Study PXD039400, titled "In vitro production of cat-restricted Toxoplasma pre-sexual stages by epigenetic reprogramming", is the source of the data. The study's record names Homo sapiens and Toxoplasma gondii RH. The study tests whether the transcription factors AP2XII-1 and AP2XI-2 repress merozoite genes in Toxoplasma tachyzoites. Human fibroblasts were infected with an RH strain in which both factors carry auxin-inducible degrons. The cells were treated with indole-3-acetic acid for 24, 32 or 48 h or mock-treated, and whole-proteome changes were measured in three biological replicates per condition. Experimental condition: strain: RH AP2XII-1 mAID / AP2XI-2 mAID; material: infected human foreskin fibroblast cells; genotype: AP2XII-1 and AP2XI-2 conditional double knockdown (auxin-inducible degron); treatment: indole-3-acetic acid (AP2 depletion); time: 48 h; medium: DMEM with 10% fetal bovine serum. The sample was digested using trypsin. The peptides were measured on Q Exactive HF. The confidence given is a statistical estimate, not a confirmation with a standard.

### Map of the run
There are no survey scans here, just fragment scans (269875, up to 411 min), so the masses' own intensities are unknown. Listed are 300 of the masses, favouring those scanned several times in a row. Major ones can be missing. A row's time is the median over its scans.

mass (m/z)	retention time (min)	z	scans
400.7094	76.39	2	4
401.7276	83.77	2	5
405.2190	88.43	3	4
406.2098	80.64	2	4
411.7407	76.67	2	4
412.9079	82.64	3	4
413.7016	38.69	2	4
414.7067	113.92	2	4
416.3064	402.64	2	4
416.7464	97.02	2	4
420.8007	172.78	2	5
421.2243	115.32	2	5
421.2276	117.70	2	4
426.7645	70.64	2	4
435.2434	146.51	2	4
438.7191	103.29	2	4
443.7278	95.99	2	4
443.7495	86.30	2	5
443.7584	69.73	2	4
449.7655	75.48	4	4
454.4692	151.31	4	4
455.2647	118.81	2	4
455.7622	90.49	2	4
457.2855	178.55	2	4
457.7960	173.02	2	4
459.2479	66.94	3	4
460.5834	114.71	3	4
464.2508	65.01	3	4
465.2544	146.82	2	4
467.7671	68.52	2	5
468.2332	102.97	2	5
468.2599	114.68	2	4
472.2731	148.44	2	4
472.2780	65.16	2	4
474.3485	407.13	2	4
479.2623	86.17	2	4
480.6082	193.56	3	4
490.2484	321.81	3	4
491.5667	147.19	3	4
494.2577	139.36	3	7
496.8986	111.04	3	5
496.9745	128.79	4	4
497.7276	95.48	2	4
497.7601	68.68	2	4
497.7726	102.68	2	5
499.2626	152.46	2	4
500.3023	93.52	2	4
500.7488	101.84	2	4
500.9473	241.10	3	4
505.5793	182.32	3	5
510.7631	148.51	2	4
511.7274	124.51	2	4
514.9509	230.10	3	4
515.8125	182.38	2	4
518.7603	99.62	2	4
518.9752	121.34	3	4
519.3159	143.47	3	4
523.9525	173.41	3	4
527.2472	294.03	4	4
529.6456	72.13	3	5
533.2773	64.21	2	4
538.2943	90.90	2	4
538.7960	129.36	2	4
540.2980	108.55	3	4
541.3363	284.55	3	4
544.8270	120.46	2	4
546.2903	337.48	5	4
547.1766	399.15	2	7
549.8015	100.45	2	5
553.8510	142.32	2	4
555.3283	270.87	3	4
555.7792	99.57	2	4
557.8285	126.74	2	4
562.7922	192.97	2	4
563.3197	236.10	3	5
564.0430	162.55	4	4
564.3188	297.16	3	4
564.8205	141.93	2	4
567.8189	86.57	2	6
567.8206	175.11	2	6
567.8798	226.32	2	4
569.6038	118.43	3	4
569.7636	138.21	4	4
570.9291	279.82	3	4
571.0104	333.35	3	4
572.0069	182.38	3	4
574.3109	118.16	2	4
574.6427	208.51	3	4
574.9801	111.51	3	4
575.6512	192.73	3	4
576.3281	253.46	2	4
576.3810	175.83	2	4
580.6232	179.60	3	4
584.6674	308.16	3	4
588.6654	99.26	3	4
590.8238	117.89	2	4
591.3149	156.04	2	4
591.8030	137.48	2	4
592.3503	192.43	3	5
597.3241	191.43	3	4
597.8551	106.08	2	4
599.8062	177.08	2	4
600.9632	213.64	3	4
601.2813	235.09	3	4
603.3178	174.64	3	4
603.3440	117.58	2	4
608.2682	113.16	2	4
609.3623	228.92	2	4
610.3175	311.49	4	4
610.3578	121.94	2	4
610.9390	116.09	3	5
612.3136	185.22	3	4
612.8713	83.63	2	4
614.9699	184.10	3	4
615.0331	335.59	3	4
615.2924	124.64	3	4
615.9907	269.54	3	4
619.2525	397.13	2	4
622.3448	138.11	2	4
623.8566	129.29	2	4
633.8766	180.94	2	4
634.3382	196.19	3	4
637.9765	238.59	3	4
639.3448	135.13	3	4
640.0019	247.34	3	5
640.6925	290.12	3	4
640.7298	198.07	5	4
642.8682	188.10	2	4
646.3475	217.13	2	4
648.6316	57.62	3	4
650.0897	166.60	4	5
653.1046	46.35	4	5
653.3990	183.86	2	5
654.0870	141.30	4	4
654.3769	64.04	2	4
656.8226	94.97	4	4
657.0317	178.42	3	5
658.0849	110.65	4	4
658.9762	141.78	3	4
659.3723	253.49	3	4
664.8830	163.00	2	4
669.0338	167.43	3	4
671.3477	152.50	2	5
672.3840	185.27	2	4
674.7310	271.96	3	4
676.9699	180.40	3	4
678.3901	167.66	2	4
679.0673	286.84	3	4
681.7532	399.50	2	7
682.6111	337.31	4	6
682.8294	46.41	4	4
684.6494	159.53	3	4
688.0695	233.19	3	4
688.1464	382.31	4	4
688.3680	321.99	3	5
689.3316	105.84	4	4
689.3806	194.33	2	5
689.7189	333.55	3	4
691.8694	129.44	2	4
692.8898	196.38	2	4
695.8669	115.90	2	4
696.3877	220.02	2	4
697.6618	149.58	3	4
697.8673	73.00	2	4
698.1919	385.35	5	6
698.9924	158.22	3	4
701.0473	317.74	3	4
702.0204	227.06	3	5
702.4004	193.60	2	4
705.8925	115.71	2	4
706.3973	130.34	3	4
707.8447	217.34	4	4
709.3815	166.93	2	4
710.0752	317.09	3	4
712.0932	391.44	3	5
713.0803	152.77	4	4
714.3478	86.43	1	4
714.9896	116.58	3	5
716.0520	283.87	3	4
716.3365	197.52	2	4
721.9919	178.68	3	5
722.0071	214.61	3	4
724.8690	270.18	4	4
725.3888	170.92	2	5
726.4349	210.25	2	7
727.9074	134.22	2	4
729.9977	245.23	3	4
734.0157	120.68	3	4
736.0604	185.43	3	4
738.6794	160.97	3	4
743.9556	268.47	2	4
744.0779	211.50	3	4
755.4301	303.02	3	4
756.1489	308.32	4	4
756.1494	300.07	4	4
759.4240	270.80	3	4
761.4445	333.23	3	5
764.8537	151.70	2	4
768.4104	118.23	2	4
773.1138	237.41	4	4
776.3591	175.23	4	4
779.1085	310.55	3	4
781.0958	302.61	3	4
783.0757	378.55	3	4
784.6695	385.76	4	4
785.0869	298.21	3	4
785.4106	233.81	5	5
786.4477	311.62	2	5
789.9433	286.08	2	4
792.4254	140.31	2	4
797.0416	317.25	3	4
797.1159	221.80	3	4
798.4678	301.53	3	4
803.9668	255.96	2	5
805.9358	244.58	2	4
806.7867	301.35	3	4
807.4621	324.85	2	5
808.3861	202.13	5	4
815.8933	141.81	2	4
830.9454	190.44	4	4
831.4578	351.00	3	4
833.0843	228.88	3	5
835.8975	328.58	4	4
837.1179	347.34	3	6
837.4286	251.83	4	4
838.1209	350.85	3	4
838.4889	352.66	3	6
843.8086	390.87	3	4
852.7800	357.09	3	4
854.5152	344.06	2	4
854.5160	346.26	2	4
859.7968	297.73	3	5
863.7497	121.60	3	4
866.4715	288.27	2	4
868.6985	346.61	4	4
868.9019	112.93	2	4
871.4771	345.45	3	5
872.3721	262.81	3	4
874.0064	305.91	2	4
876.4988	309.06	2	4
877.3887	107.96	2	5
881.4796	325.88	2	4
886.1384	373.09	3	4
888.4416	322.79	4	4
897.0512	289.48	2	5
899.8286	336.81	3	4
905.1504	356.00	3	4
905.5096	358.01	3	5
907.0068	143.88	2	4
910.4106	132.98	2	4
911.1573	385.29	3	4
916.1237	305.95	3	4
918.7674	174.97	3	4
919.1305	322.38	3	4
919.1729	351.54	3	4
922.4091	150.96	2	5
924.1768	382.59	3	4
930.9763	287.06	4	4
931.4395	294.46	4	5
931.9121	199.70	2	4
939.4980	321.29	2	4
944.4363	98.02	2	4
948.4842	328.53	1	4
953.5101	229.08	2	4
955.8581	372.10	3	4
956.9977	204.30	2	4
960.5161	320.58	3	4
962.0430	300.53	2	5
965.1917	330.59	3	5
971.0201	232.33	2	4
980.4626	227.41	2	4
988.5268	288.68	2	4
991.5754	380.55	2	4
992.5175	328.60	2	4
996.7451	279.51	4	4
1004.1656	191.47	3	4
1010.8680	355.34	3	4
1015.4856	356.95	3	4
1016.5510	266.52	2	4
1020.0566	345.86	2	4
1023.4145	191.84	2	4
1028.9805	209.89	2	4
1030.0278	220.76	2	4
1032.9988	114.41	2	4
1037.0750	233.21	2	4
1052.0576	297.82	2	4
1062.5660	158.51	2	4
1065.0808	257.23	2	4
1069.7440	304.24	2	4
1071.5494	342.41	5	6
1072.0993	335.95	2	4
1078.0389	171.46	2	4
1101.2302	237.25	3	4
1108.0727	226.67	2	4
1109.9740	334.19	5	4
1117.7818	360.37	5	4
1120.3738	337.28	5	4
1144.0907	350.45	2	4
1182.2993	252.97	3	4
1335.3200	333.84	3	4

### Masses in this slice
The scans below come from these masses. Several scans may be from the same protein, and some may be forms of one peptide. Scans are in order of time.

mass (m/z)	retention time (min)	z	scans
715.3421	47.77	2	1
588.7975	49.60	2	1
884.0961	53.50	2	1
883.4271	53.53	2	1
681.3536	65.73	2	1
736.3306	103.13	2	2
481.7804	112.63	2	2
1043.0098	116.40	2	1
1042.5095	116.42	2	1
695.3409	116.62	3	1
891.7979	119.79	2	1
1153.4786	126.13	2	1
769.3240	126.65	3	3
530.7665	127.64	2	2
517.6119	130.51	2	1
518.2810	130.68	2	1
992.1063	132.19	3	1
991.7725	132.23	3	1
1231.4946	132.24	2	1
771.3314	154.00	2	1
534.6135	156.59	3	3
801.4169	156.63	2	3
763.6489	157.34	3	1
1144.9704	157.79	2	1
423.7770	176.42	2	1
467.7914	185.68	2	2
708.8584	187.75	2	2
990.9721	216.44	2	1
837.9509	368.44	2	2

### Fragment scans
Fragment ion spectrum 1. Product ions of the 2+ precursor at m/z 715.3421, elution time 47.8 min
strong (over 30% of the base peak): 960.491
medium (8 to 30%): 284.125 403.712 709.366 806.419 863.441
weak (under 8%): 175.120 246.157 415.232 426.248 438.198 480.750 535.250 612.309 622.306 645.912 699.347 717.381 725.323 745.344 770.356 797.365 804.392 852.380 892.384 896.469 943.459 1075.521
Possible identities:
  GEPADPGPPGEPGPR - 99%
From: Collagen alpha-2(VI) chain (COL6A2, P12110, Homo sapiens)
Peak annotations: 175.120 y1, 284.125 b3, 403.712 y8^2, 426.248 y4, 438.198 internal PADPG, 480.750 y10^2, 535.250 internal PADPGP, 612.309 y6, 622.306 y13^2, 709.366 y7, 806.419 y8, 863.441 y9, 943.459 y10-NH3, 960.491 y10, 1075.521 y11

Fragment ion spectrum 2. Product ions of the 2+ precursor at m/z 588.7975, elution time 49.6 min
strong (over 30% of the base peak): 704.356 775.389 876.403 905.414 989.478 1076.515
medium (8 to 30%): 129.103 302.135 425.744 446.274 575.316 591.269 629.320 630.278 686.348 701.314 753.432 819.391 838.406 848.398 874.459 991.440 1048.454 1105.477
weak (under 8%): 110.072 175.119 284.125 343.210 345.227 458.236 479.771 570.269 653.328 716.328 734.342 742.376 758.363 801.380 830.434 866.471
Possible identities:
  VSDVALC(cam)QQR at M+1 - 99%
From: Microneme protein MIC17A (TGVEG_200250, V4Z8E3, Toxoplasma gondii)
Peak annotations: 175.119 y1, 284.125 b3-H2O, 302.135 b3, 591.269 y4, 704.356 y5, 758.363 y6-NH3, 775.389 y6, 874.459 y7, 989.478 y8, 1076.515 y9

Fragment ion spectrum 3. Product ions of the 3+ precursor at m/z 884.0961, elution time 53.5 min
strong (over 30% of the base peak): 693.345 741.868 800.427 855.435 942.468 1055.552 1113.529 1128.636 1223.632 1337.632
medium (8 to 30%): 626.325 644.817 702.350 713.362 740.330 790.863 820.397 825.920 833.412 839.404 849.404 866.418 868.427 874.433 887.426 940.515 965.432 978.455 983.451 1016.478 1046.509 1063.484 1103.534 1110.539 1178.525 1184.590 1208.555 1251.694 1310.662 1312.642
Possible identities:
  SGVTGESLHDPQQQEISPQETPQR at M+2 - 90%
From: Non-specific serine/threonine protein kinase (TGRH88_025880, A0A7J6KAP4, Toxoplasma gondii)
Peak annotations: 833.412 y14^2, 855.435 y7, 868.427 b9, 942.468 y8, 965.432 b10-H2O, 983.451 b10, 1055.552 y9, 1184.590 y10, 1208.555 b12, 1312.642 y11

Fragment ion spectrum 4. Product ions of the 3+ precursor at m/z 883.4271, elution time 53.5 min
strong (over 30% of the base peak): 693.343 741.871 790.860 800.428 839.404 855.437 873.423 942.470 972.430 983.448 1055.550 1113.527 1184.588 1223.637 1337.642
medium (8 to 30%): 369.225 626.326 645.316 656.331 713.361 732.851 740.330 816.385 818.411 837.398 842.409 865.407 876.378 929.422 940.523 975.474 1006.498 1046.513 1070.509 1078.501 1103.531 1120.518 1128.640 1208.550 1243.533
Possible identities:
  SGVTGESLHDPQQQEISPQETPQR - 90%
From: Non-specific serine/threonine protein kinase (TGRH88_025880, A0A7J6KAP4, Toxoplasma gondii)
Peak annotations: 713.361 b8-H2O, 732.851 b14^2, 855.437 y7, 942.470 y8, 983.448 b10, 1055.550 y9, 1184.588 y10, 1208.550 b12

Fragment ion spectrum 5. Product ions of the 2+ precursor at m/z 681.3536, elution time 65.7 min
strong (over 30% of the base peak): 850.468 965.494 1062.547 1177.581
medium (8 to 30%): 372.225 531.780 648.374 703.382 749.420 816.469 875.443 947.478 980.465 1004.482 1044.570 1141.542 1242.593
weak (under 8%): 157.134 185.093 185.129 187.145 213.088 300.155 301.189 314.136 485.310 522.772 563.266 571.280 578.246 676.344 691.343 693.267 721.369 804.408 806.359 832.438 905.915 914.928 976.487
Possible identities:
  ALDPDTTYIAGPK - 99%
From: a variant or close relative of Microneme protein MIC17A (TGVEG_200250, V4Z8E3, Toxoplasma gondii)
Peak annotations: 157.134 a2, 185.093 internal DP-CO, 185.129 b2, 213.088 internal DP, 300.155 b3, 301.189 y3, 314.136 internal PDT, 372.225 y4, 485.310 y5, 522.772 y10-H2O^2, 531.780 y10^2, 578.246 internal PDTTY, 648.374 y6, 749.420 y7, 850.468 y8, 947.478 y9-H2O, 965.494 y9, 1062.547 y10, 1177.581 y11
Likely co-fragmented peptide: TLEEEAKTHEAQIQEMR, charge 3, m/z 681.67; its peaks: 563.266 y4, 676.344 y5, 804.408 y6, 875.443 y7, 1004.482 y8, 1141.542 y9, 1242.593 y10

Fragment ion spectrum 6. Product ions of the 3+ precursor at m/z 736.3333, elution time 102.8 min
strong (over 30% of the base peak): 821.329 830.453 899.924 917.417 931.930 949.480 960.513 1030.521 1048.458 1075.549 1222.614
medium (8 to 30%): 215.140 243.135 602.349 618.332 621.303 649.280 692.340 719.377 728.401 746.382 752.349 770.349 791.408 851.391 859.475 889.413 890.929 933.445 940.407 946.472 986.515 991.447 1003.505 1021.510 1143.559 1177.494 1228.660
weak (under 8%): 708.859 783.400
Possible identities:
  NREDAPSFLEGGLGDDETER - 90%
From: Non-specific serine/threonine protein kinase (TGRH88_025880, A0A7J6KAP4, Toxoplasma gondii)
Peak annotations: 649.280 y5, 770.349 b7, 821.329 y7, 917.417 b8, 991.447 y9, 1048.458 y10, 1177.494 y11
Likely co-fragmented peptide: EIVPSM(ox)DGHFDTIQELNSR, charge 3, m/z 735.35; its peaks: 243.135 b2, 746.382 y6, 960.513 y8, 1075.549 y9, 1222.614 y10

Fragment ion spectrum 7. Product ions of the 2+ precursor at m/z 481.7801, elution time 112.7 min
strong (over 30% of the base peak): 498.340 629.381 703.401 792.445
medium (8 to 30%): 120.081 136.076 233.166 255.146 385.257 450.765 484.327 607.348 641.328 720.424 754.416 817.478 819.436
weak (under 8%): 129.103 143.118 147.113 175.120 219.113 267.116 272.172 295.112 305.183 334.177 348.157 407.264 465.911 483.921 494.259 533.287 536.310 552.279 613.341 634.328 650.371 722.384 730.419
Possible identities:
  AVYMILPR - 99%
From: Serine/threonine-protein kinase WNG1 (ROP35, A0A7J6K7Y0, Toxoplasma gondii)
Peak annotations: 136.076 immonium Y, 143.118 a2, 175.120 y1, 255.146 y2-NH3, 267.116 internal YM-CO, 272.172 y2, 295.112 internal YM, 334.177 b3, 385.257 y3, 498.340 y4, 629.381 y5, 792.445 y6

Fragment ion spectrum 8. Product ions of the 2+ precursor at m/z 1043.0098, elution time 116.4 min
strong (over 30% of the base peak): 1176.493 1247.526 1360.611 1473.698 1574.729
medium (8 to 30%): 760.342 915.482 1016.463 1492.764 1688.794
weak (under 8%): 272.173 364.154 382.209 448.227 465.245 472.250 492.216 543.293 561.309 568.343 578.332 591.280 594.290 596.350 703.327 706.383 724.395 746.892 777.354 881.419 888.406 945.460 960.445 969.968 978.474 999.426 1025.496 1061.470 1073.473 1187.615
Possible identities:
  GAPGLNTLLAC(cam)QQGC(cam)AAEPR at M+1 - 99%
From: a variant or close relative of Microneme protein MIC17A (TGVEG_200250, V4Z8E3, Toxoplasma gondii)
Peak annotations: 272.173 y2, 382.209 internal PGLN, 472.250 y4, 543.293 y5, 594.290 b7-NH3, 703.327 y6, 706.383 b8-H2O, 724.395 b8, 760.342 y7, 888.406 y8, 969.968 y18-NH3^2, 978.474 y18^2, 999.426 y9-NH3, 1016.463 y9, 1176.493 y10, 1247.526 y11, 1360.611 y12, 1473.698 y13, 1574.729 y14, 1688.794 y15

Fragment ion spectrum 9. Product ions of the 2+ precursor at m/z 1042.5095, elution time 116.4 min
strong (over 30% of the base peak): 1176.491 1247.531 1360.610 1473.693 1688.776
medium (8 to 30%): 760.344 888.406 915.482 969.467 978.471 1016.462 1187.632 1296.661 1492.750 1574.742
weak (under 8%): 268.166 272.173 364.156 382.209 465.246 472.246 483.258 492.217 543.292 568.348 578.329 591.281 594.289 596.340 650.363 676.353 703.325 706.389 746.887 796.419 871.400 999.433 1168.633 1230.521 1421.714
Possible identities:
  GAPGLNTLLAC(cam)QQGC(cam)AAEPR - 99%
From: a variant or close relative of Microneme protein MIC17A (TGVEG_200250, V4Z8E3, Toxoplasma gondii)
Peak annotations: 268.166 internal PGL, 272.173 y2, 382.209 internal PGLN, 472.246 y4, 483.258 internal PGLNT, 543.292 y5, 594.289 b7-NH3, 596.340 internal PGLNTL, 703.325 y6, 706.389 b8-H2O, 760.344 y7, 888.406 y8, 969.467 y18-H2O^2, 978.471 y18^2, 999.433 y9-NH3, 1016.462 y9, 1176.491 y10, 1230.521 y11-NH3, 1247.531 y11, 1360.610 y12, 1473.693 y13, 1574.742 y14, 1688.776 y15

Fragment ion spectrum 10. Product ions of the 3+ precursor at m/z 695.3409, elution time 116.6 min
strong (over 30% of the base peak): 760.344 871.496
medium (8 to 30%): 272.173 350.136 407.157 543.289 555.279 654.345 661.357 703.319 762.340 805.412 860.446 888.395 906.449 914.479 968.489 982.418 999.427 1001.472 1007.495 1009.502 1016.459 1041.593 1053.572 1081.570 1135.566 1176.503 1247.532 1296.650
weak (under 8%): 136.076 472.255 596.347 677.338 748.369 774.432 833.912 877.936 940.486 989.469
The same neutral mass as scan 9, in a different charge state and at about the same time. Recurring here: scan 9's y4, y5, y6, y7, y8, y9, y10 and y11.
Possible identities:
  GAPGLNTLLAC(cam)QQGC(cam)AAEPR - 90%
From: a variant or close relative of Microneme protein MIC17A (TGVEG_200250, V4Z8E3, Toxoplasma gondii)
Peak annotations: 272.173 y2, 472.255 y4, 543.289 y5, 703.319 y6, 760.344 y7, 888.395 y8, 999.427 y9-NH3, 1016.459 y9, 1176.503 y10, 1247.532 y11

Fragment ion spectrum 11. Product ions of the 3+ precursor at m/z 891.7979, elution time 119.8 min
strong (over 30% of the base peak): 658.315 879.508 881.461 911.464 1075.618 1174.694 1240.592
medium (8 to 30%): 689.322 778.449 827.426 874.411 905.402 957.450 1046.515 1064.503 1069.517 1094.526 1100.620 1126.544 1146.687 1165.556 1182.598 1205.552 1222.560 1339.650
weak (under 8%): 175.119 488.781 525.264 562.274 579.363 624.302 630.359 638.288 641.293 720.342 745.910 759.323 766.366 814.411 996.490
Possible identities:
  RPPVSLQTPVVC(cam)VGGGGTPGVPSSPDR - 99%
From: Non-specific serine/threonine protein kinase (TGRH88_025880, A0A7J6KAP4, Toxoplasma gondii)
Peak annotations: 175.119 y1, 488.781 b9^2, 525.264 internal PGVPSS, 641.293 y6-NH3, 658.315 y6, 745.910 b14^2, 778.449 b7, 814.411 y8, 879.508 b8, 911.464 y9, 1069.517 y11, 1075.618 b10, 1126.544 y12, 1165.556 y13-H2O, 1174.694 b11, 1222.560 y14-H2O, 1240.592 y14, 1339.650 y15

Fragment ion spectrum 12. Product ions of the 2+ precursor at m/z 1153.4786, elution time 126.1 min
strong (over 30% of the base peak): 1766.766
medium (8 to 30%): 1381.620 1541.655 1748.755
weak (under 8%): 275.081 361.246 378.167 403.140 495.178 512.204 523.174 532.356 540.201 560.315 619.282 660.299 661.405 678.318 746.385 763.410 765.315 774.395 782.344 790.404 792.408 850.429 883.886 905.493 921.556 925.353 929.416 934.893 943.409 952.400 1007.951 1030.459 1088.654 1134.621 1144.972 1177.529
Possible identities:
  C(cam)NQHPQC(cam)GFFTFYSNENR - 99%
From: Microneme protein MIC17A (TGVEG_200250, V4Z8E3, Toxoplasma gondii)
Peak annotations: 275.081 b2, 403.140 b3, 512.204 a4, 523.174 b4-NH3, 540.201 b4, 619.282 y5, 765.315 b6, 782.344 y6, 883.886 y14^2, 925.353 b7, 929.416 y7, 943.409 y15-H2O^2, 1030.459 y8, 1144.972 prec-NH3^2, 1177.529 y9, 1381.620 y11, 1541.655 y12, 1748.755 y14-H2O, 1766.766 y14

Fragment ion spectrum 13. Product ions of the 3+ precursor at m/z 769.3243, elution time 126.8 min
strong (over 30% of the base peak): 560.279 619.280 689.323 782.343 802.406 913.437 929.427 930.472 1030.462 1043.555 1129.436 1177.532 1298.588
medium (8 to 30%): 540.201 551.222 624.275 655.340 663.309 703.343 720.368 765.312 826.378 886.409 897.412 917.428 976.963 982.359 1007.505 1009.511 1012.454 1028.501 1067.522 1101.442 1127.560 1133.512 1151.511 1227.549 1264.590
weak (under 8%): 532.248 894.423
The same neutral mass as scan 12, in a different charge state. Recurring here: that scan's b4, b6, y5, y6, y8 and y9.
Possible identities:
  C(cam)NQHPQC(cam)GFFTFYSNENR - 99%
From: Microneme protein MIC17A (TGVEG_200250, V4Z8E3, Toxoplasma gondii)
Peak annotations: 532.248 y4, 540.201 b4, 619.280 y5, 765.312 b6, 782.343 y6, 982.359 b8, 1012.454 y8-H2O, 1030.462 y8, 1101.442 a9, 1129.436 b9, 1177.532 y9
Likely co-fragmented peptide: SKVNQYPSC(cam)SLLQLEGVNDR, charge 3, m/z 769.72; its peaks: 560.279 y5, 689.323 y6, 720.368 b6, 802.406 y7, 930.472 y8, 1043.555 y9, 1151.511 b10

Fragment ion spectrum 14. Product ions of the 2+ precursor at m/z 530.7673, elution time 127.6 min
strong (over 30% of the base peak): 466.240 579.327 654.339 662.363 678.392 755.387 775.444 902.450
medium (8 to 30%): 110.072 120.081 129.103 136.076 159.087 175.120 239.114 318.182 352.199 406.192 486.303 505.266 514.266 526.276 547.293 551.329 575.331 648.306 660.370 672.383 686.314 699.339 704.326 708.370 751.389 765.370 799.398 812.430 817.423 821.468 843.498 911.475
Possible identities:
  SAFTGAFFGR - 99%
From: Non-specific serine/threonine protein kinase (TGRH88_025880, A0A7J6KAP4, Toxoplasma gondii)
Peak annotations: 120.081 immonium F, 175.120 y1, 526.276 y4, 654.339 y6, 755.387 y7, 902.450 y8

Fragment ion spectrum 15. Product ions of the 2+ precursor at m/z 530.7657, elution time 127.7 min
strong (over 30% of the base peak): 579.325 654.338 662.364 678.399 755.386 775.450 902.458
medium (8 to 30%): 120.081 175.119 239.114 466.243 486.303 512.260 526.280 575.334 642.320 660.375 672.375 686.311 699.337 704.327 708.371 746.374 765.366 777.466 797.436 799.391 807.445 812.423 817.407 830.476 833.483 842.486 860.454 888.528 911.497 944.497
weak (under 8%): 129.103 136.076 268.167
Same precursor as scan 14 and at about the same time. The peaks in common include scan 14's y1, y4, y6, y7 and y8.
Possible identities:
  SAFTGAFFGR - 99%
From: Non-specific serine/threonine protein kinase (TGRH88_025880, A0A7J6KAP4, Toxoplasma gondii)
Peak annotations: 120.081 immonium F, 175.119 y1, 526.280 y4, 654.338 y6, 755.386 y7, 902.458 y8
Likely co-fragmented peptide: ATLISPFVGR, charge 2, m/z 530.81; its peaks: 575.334 y5, 662.364 y6, 775.450 y7, 888.528 y8

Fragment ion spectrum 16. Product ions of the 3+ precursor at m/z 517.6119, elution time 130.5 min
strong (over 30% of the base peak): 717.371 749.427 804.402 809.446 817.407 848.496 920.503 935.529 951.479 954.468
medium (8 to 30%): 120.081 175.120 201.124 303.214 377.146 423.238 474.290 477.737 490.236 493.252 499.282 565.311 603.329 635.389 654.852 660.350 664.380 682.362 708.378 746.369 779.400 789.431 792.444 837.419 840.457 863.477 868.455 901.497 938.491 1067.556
Possible identities:
  LEGALLHAEEELAR - 90%
From: Non-specific serine/threonine protein kinase (TGRH88_025880, A0A7J6KAP4, Toxoplasma gondii)
Peak annotations: 175.120 y1, 477.737 y8^2, 654.852 y12^2, 746.369 y6, 817.407 y7, 954.468 y8, 1067.556 y9

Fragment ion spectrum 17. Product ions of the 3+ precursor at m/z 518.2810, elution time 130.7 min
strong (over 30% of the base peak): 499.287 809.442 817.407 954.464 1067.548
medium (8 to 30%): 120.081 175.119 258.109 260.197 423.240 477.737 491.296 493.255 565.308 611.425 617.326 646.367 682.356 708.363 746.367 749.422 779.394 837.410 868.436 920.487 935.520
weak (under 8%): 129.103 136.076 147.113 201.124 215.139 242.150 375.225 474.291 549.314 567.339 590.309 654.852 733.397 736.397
Possible identities:
  LEGALLHAEEELAR at M+2 - 99%
From: Non-specific serine/threonine protein kinase (TGRH88_025880, A0A7J6KAP4, Toxoplasma gondii)
Peak annotations: 175.119 y1, 215.139 a2, 242.150 internal GAL, 258.109 internal EGA, 477.737 y8^2, 617.326 y5, 654.852 y12^2, 746.367 y6, 817.407 y7, 954.464 y8, 1067.548 y9

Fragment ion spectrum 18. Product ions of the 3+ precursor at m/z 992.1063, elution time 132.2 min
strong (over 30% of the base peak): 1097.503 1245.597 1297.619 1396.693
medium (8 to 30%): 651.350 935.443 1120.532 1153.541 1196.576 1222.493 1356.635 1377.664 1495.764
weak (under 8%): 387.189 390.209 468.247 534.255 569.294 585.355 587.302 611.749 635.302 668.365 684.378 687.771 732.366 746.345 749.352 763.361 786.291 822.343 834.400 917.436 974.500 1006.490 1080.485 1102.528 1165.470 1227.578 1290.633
Possible identities:
  C(cam)VFMHFNNDGC(cam)TLSGINATAQTDANSK at M+1 - 90%
From: a variant or close relative of Microneme protein MIC17A (TGVEG_200250, V4Z8E3, Toxoplasma gondii)
Peak annotations: 534.255 y5, 611.749 b10^2, 635.302 y6, 746.345 y7-NH3, 763.361 y7, 822.343 b6, 834.400 y8, 917.436 y9-H2O, 935.443 y9, 1006.490 y10, 1102.528 y11-H2O, 1120.532 y11, 1165.470 b9, 1222.493 b10, 1290.633 y13, 1377.664 y14

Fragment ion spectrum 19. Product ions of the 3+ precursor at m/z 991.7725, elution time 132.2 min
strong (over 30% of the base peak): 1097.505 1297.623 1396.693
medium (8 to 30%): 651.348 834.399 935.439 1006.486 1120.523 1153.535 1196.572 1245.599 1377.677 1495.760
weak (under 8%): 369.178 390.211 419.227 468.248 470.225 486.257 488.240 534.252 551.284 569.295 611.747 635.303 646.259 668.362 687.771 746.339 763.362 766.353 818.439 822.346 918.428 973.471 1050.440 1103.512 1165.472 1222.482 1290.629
Possible identities:
  C(cam)VFMHFNNDGC(cam)TLSGINATAQTDANSK - 99%
From: a variant or close relative of Microneme protein MIC17A (TGVEG_200250, V4Z8E3, Toxoplasma gondii)
Peak annotations: 419.227 y4, 534.252 y5, 611.747 b10^2, 635.303 y6, 746.339 y7-NH3, 763.362 y7, 822.346 b6, 834.399 y8, 918.428 y9-NH3, 935.439 y9, 1006.486 y10, 1050.440 b8, 1103.512 y11-NH3, 1120.523 y11, 1165.472 b9, 1222.482 b10, 1290.629 y13, 1377.677 y14

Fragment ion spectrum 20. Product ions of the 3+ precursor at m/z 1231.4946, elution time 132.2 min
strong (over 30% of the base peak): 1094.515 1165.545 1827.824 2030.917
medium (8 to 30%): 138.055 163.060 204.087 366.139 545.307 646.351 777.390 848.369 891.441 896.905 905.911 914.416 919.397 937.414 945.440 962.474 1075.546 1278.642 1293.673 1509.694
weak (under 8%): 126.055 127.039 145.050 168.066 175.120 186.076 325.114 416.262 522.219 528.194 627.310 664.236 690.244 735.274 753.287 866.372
Possible identities:
  GTFTDC(cam)ALAN(HexNAc2Hex9)MTEQIR - 90%
From: Collagen alpha-2(VI) chain (COL6A2, P12110, Homo sapiens)
Peak annotations: 138.055 HexNAc fragment oxonium, 168.066 HexNAc-2H2O oxonium, 175.120 y1, 186.076 HexNAc-H2O oxonium, 204.087 HexNAc oxonium, 366.139 HexHexNAc oxonium, 416.262 y3, 522.219 b5, 528.194 Hex2HexNAc oxonium, 545.307 y4, 646.351 y5, 664.236 b6-H2O, 735.274 b7-H2O, 753.287 b7, 777.390 y6, 848.369 b8-H2O, 866.372 b8, 891.441 y7, 914.416 Y0^2, 919.397 b9-H2O, 937.414 b9, 945.440 y8-NH3, 962.474 y8, 1075.546 y9, 1827.824 Y0, 2030.917 Y1

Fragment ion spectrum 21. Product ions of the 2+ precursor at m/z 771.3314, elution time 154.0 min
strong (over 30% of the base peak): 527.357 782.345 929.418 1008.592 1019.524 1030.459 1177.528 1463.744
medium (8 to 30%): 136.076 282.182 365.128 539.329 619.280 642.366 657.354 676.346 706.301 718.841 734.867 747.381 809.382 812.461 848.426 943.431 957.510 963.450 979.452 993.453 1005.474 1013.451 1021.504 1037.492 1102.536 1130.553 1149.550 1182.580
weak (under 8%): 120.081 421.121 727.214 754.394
Compared with scan 12, the neutral mass is about 764.29 Da lighter. The peaks in common include scan 12's y5, y6, y7, y8 and y9.
Possible identities:
  C(cam)GFFTFYSNENR - 90%
From: Microneme protein MIC17A (TGVEG_200250, V4Z8E3, Toxoplasma gondii)
Peak annotations: 120.081 immonium F, 136.076 immonium Y, 365.128 b3, 619.280 y5, 782.345 y6, 929.418 y7, 1030.459 y8, 1177.528 y9

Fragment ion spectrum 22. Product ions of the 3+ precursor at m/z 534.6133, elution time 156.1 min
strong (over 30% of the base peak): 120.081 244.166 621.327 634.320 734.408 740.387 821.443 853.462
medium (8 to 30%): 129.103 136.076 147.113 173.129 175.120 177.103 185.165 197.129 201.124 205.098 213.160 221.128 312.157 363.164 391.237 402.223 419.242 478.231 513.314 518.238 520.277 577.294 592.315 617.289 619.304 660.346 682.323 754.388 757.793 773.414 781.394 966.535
Possible identities:
  GKEYVGFSLTEFPK - 99%
From: Microneme protein MIC17A (TGVEG_200250, V4Z8E3, Toxoplasma gondii)
Peak annotations: 120.081 immonium F, 129.103 y1-H2O, 136.076 immonium Y, 147.113 y1, 173.129 internal SL-CO, 177.103 internal GF-CO, 201.124 internal SL, 205.098 internal GF, 244.166 y2, 391.237 y3, 402.223 y7-H2O^2, 478.231 b4, 520.277 y4, 577.294 b5, 617.289 b6-NH3, 621.327 y5, 634.320 b6, 734.408 y6, 781.394 b7, 821.443 y7

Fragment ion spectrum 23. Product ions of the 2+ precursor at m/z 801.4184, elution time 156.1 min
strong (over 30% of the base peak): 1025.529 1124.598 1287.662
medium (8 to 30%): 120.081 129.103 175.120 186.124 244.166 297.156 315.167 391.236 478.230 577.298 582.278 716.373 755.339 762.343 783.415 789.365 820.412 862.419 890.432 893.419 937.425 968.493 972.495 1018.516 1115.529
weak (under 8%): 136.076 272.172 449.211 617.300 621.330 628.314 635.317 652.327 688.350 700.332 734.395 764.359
Same neutral mass as scan 22, in a different charge state and at about the same time. The peaks in common include scan 22's b4, b5, y2, y3, y5 and y6.
Possible identities:
  GKEYVGFSLTEFPK - 99%
From: Microneme protein MIC17A (TGVEG_200250, V4Z8E3, Toxoplasma gondii)
Peak annotations: 120.081 immonium F, 129.103 y1-H2O, 136.076 immonium Y, 186.124 b2, 244.166 y2, 297.156 b3-H2O, 315.167 b3, 391.236 y3, 478.230 b4, 577.298 b5, 617.300 b6-NH3, 621.330 y5, 635.317 y11-H2O^2, 700.332 y12-NH3^2, 734.395 y6, 764.359 b7-NH3, 968.493 y8, 1025.529 y9, 1124.598 y10, 1287.662 y11

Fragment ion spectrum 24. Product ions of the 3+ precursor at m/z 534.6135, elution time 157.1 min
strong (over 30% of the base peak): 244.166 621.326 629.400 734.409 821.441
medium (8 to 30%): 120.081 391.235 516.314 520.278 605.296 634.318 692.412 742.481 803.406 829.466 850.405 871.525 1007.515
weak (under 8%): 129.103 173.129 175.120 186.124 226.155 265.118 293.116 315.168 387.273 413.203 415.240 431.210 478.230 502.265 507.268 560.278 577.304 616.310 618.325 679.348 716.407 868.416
Same precursor as scan 22. The peaks in common include scan 22's b5, b6, y2, y3, y4, y5, y6 and y7.
Possible identities:
  GKEYVGFSLTEFPK - 99%
From: Microneme protein MIC17A (TGVEG_200250, V4Z8E3, Toxoplasma gondii)
Peak annotations: 120.081 immonium F, 129.103 y1-H2O, 186.124 b2, 226.155 y2-H2O, 244.166 y2, 265.118 internal EY-CO, 293.116 internal EY, 315.168 b3, 391.235 y3, 478.230 b4, 502.265 y4-H2O, 520.278 y4, 560.278 b5-NH3, 577.304 b5, 616.310 b6-H2O, 621.326 y5, 634.318 b6, 716.407 y6-H2O, 734.409 y6, 821.441 y7, 850.405 b8-H2O, 868.416 b8, 1007.515 y9-H2O

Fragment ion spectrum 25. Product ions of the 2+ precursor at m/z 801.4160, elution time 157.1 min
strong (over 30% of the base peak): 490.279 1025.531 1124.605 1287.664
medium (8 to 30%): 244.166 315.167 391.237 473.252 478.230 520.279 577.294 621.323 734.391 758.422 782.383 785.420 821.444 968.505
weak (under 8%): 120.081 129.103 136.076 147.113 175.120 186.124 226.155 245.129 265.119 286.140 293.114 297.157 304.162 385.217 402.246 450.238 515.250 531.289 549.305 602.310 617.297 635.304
The same neutral mass as scan 22, in a different charge state. The peaks in common include that scan's b4, b5, y1, y2, y3, y4, y5 and y7.
Possible identities:
  GKEYVGFSLTEFPK - 99%
From: Microneme protein MIC17A (TGVEG_200250, V4Z8E3, Toxoplasma gondii)
Peak annotations: 120.081 immonium F, 129.103 y1-H2O, 136.076 immonium Y, 147.113 y1, 186.124 b2, 226.155 y2-H2O, 244.166 y2, 245.129 internal FP, 265.119 internal EY-CO, 293.114 internal EY, 297.157 b3-H2O, 315.167 b3, 391.237 y3, 450.238 a4, 478.230 b4, 520.279 y4, 549.305 a5, 577.294 b5, 617.297 b6-NH3, 621.323 y5, 821.444 y7, 968.505 y8, 1025.531 y9, 1124.605 y10, 1287.664 y11

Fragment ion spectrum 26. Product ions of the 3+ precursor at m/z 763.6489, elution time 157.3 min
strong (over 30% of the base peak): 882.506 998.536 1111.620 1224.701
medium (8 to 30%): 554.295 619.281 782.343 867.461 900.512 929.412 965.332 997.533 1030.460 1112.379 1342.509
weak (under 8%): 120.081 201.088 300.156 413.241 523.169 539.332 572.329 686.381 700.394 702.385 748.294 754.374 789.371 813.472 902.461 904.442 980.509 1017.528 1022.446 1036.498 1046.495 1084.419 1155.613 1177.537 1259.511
Possible identities:
  C(cam)N(-nh3)QHPQC(cam)GFFTFYSNENR - 25%
  C(cam)NQ(-nh3)HPQC(cam)GFFTFYSNENR - 10%
The site of the modification is ambiguous.
From: Microneme protein MIC17A (TGVEG_200250, V4Z8E3, Toxoplasma gondii), if the peptide is right
Peak annotations for the first candidate: 120.081 immonium F, 523.169 b4, 619.281 y5, 748.294 b6, 782.343 y6, 929.412 y7, 965.332 b8, 1030.460 y8, 1177.537 y9, 1342.509 b11-H2O

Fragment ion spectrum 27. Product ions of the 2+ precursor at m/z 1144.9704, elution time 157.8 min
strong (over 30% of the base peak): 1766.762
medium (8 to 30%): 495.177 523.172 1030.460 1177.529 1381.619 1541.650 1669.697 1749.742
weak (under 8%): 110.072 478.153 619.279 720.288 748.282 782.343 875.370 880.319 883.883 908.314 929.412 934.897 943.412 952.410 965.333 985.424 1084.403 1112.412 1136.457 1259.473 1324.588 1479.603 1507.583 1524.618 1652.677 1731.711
Relative to scan 12, this peptide measures about 17.02 Da lighter. The peaks in common include that scan's y6, y7, y8, y9, y11, y12, y14 and y14^2. Moved by the same mass: that scan's b4 to 523.172, b6 to 748.282.
Possible identities:
  C(cam)N(-nh3)QHPQC(cam)GFFTFYSNENR - 50%
  C(cam)NQ(-nh3)HPQC(cam)GFFTFYSNENR - 25%
The site of the modification is ambiguous.
From: Microneme protein MIC17A (TGVEG_200250, V4Z8E3, Toxoplasma gondii), if the peptide is right
Peak annotations for the first candidate: 110.072 immonium H, 495.177 a4, 523.172 b4, 619.279 y5, 720.288 a6, 748.282 b6, 782.343 y6, 875.370 y14-NH3^2, 880.319 a7, 883.883 y14^2, 908.314 b7, 929.412 y7, 943.412 y15-H2O^2, 952.410 y15^2, 965.333 b8, 1030.460 y8, 1084.403 a9, 1112.412 b9, 1136.457 prec-NH3^2, 1177.529 y9, 1259.473 b10, 1324.588 y10, 1381.619 y11, 1479.603 a12, 1507.583 b12, 1524.618 y12-NH3, 1541.650 y12, 1652.677 y13-NH3, 1669.697 y13, 1749.742 y14-NH3, 1766.762 y14

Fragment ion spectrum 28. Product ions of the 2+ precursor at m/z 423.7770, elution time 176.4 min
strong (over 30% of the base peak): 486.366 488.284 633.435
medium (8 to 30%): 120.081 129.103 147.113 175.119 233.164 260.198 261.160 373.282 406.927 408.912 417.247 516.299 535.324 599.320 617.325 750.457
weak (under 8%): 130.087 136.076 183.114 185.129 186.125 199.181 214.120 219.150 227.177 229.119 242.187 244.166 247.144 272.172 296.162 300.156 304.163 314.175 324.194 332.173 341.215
Possible identities:
  GGVFLLLK - 99%
From: ThiF family domain-containing protein (BN1205_025810, A0A0F7V1R3, Toxoplasma gondii)
Peak annotations: 120.081 immonium F, 129.103 y1-H2O, 130.087 y1-NH3, 147.113 y1, 186.125 a3, 199.181 internal LL-CO, 214.120 b3, 219.150 internal VF-CO, 227.177 internal LL, 233.164 internal FL-CO, 242.187 y2-H2O, 247.144 internal VF, 260.198 y2, 261.160 internal FL, 373.282 y3, 486.366 y4, 633.435 y5

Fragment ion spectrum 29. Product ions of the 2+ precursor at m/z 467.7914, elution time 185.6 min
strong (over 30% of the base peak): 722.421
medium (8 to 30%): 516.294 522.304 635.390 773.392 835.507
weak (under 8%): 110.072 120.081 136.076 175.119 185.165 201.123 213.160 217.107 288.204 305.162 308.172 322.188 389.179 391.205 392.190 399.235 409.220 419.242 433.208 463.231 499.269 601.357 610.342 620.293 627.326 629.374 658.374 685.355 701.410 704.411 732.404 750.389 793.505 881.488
Possible identities:
  VLSLLSFR - 99%
From: ThiF family domain-containing protein (BN1205_025810, A0A0F7V1R3, Toxoplasma gondii)
Peak annotations: 120.081 immonium F, 175.119 y1, 185.165 a2, 201.123 internal LS, 213.160 b2, 305.162 y2-NH3, 322.188 y2, 391.205 y3-H2O, 392.190 y3-NH3, 409.220 y3, 522.304 y4, 635.390 y5, 704.411 y6-H2O, 722.421 y6, 835.507 y7

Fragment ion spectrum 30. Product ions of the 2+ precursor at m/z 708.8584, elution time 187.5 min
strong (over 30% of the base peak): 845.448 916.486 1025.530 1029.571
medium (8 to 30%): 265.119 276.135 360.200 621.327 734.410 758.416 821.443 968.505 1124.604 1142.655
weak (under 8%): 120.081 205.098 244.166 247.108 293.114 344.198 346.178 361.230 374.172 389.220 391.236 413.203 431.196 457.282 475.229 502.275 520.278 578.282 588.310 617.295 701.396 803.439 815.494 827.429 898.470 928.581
Against scan 25, this peptide measures about 185.12 Da lighter. Recurring here: that scan's y2, y3, y4, y5, y7, y8, y9 and y10. Shifted by that mass: scan 25's b4 to 293.114 (b2 here).
Possible identities:
  EYVGFSLTEFPK - 99%
From: Microneme protein MIC17A (TGVEG_200250, V4Z8E3, Toxoplasma gondii)
Peak annotations: 120.081 immonium F, 244.166 y2, 265.119 a2, 293.114 b2, 374.172 b3-H2O, 391.236 y3, 431.196 b4-H2O, 520.278 y4, 621.327 y5, 734.410 y6, 803.439 y7-H2O, 821.443 y7, 968.505 y8, 1025.530 y9, 1124.604 y10

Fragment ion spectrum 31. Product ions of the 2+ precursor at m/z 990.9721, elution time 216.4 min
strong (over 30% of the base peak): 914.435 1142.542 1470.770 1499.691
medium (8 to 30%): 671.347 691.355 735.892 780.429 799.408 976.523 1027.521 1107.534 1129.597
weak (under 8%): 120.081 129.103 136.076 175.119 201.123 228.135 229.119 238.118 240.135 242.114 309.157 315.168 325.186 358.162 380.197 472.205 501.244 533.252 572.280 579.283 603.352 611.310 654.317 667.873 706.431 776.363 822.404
Possible identities:
  SRQEAVQDIDLEDFLNS at M+2 - 80%
  SRQEAVQDIDLEDFLN(deam)S at M+1 - 15%
Either deamidation, or the instrument picked a heavier isotope.
From: Non-specific serine/threonine protein kinase (TGRH88_025880, A0A7J6KAP4, Toxoplasma gondii)
Peak annotations for the first candidate: 120.081 immonium F, 201.123 internal DI-CO, 228.135 internal VQ, 229.119 internal DI, 315.168 y3-H2O, 358.162 internal DLE, 472.205 internal QDID, 501.244 b4, 572.280 b5, 654.317 b6-NH3, 671.347 b6, 799.408 b7, 914.435 b8, 1027.521 b9, 1142.542 b10, 1499.691 b13

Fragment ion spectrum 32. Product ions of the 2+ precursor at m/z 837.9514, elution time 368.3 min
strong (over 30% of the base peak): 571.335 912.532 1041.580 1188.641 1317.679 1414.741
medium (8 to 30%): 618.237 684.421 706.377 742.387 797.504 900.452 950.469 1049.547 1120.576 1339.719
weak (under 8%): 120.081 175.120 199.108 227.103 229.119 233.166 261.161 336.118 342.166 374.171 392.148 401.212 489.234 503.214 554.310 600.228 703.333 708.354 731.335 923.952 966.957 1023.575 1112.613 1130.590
Possible identities:
  LFPEFEDILPWLR - 99%
From: Serine/threonine-protein kinase WNG1 (ROP35, A0A7J6K7Y0, Toxoplasma gondii)
Peak annotations: 120.081 immonium F, 175.120 y1, 199.108 internal PE-CO, 227.103 internal PE, 229.119 internal DI, 233.166 a2, 261.161 b2, 374.171 internal FPE, 392.148 internal FED, 503.214 internal PEFE, 554.310 y4-NH3, 571.335 y4, 684.421 y5, 797.504 y6, 912.532 y7, 1023.575 y8-H2O, 1041.580 y8, 1188.641 y9, 1317.679 y10, 1414.741 y11

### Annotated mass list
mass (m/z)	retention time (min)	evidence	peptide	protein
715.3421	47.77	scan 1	GEPADPGPPGEPGPR	COL6A2
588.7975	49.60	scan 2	VSDVALC(cam)QQR at M+1	Microneme protein MIC17A (V4Z8E3)
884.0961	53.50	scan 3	SGVTGESLHDPQQQEISPQETPQR at M+2	Non-specific serine/threonine protein kinase (A0A7J6KAP4)
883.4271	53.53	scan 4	SGVTGESLHDPQQQEISPQETPQR	Non-specific serine/threonine protein kinase (A0A7J6KAP4)
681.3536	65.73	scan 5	ALDPDTTYIAGPK	a variant or close relative of Microneme protein MIC17A (V4Z8E3)
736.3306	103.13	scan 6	NREDAPSFLEGGLGDDETER	Non-specific serine/threonine protein kinase (A0A7J6KAP4)
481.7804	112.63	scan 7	AVYMILPR	ROP35
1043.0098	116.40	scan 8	GAPGLNTLLAC(cam)QQGC(cam)AAEPR at M+1	a variant or close relative of Microneme protein MIC17A (V4Z8E3)
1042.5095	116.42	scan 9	GAPGLNTLLAC(cam)QQGC(cam)AAEPR	a variant or close relative of Microneme protein MIC17A (V4Z8E3)
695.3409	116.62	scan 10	GAPGLNTLLAC(cam)QQGC(cam)AAEPR	a variant or close relative of Microneme protein MIC17A (V4Z8E3)
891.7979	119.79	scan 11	RPPVSLQTPVVC(cam)VGGGGTPGVPSSPDR	Non-specific serine/threonine protein kinase (A0A7J6KAP4)
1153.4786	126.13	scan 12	C(cam)NQHPQC(cam)GFFTFYSNENR	Microneme protein MIC17A (V4Z8E3)
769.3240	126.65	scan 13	C(cam)NQHPQC(cam)GFFTFYSNENR	Microneme protein MIC17A (V4Z8E3)
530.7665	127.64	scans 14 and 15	SAFTGAFFGR	Non-specific serine/threonine protein kinase (A0A7J6KAP4)
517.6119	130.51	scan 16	LEGALLHAEEELAR	Non-specific serine/threonine protein kinase (A0A7J6KAP4)
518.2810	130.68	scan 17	LEGALLHAEEELAR at M+2	Non-specific serine/threonine protein kinase (A0A7J6KAP4)
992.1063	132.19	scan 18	C(cam)VFMHFNNDGC(cam)TLSGINATAQTDANSK at M+1	a variant or close relative of Microneme protein MIC17A (V4Z8E3)
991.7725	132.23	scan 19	C(cam)VFMHFNNDGC(cam)TLSGINATAQTDANSK	a variant or close relative of Microneme protein MIC17A (V4Z8E3)
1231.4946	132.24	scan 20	GTFTDC(cam)ALAN(HexNAc2Hex9)MTEQIR	COL6A2
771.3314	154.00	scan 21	C(cam)GFFTFYSNENR	Microneme protein MIC17A (V4Z8E3)
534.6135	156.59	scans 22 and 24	GKEYVGFSLTEFPK	Microneme protein MIC17A (V4Z8E3)
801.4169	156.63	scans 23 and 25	GKEYVGFSLTEFPK	Microneme protein MIC17A (V4Z8E3)
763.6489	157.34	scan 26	C(cam)N(-nh3)QHPQC(cam)GFFTFYSNENR (only a guess)	Microneme protein MIC17A (V4Z8E3), if the peptide is right
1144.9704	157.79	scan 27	C(cam)N(-nh3)QHPQC(cam)GFFTFYSNENR (uncertain)	Microneme protein MIC17A (V4Z8E3), if the peptide is right
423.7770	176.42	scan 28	GGVFLLLK	ThiF family domain-containing protein (A0A0F7V1R3)
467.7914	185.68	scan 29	VLSLLSFR	ThiF family domain-containing protein (A0A0F7V1R3)
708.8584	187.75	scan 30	EYVGFSLTEFPK	Microneme protein MIC17A (V4Z8E3)
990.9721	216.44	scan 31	SRQEAVQDIDLEDFLNS at M+2 (uncertain)	Non-specific serine/threonine protein kinase (A0A7J6KAP4)
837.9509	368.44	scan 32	LFPEFEDILPWLR	ROP35

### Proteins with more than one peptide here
- Scans 1 and 20: 2 peptides of Collagen alpha-2(VI) chain (COL6A2, P12110, Homo sapiens). These scans cover residues 131-146 and 555-569 of its 1019 residues.
- Scans 2, 5, 8, 9, 10, 12, 13, 18, 19, 21, 22, 23, 24, 25 and 30: 8 peptides of Microneme protein MIC17A (TGVEG_200250, V4Z8E3, Toxoplasma gondii) or of its close relatives. Scans 26 and 27 may belong here too.
- Scans 3, 4, 6, 11, 14, 15, 16, 17 and 31: 6 peptides of Non-specific serine/threonine protein kinase (TGRH88_025880, A0A7J6KAP4, Toxoplasma gondii). These scans cover residues 1779-1798, 2546-2559, 2817-2840, 2913-2922, 3015-3041 and 3417-3433 of its 3433 residues.
- Scans 7 and 32: 2 peptides of Serine/threonine-protein kinase WNG1 (ROP35, A0A7J6K7Y0, Toxoplasma gondii). These scans cover residues 349-361 and 438-445 of its 640 residues.
- Scans 28 and 29: 2 peptides of ThiF family domain-containing protein (BN1205_025810, A0A0F7V1R3, Toxoplasma gondii). These scans cover residues 571-578 and 716-723 of its 1347 residues.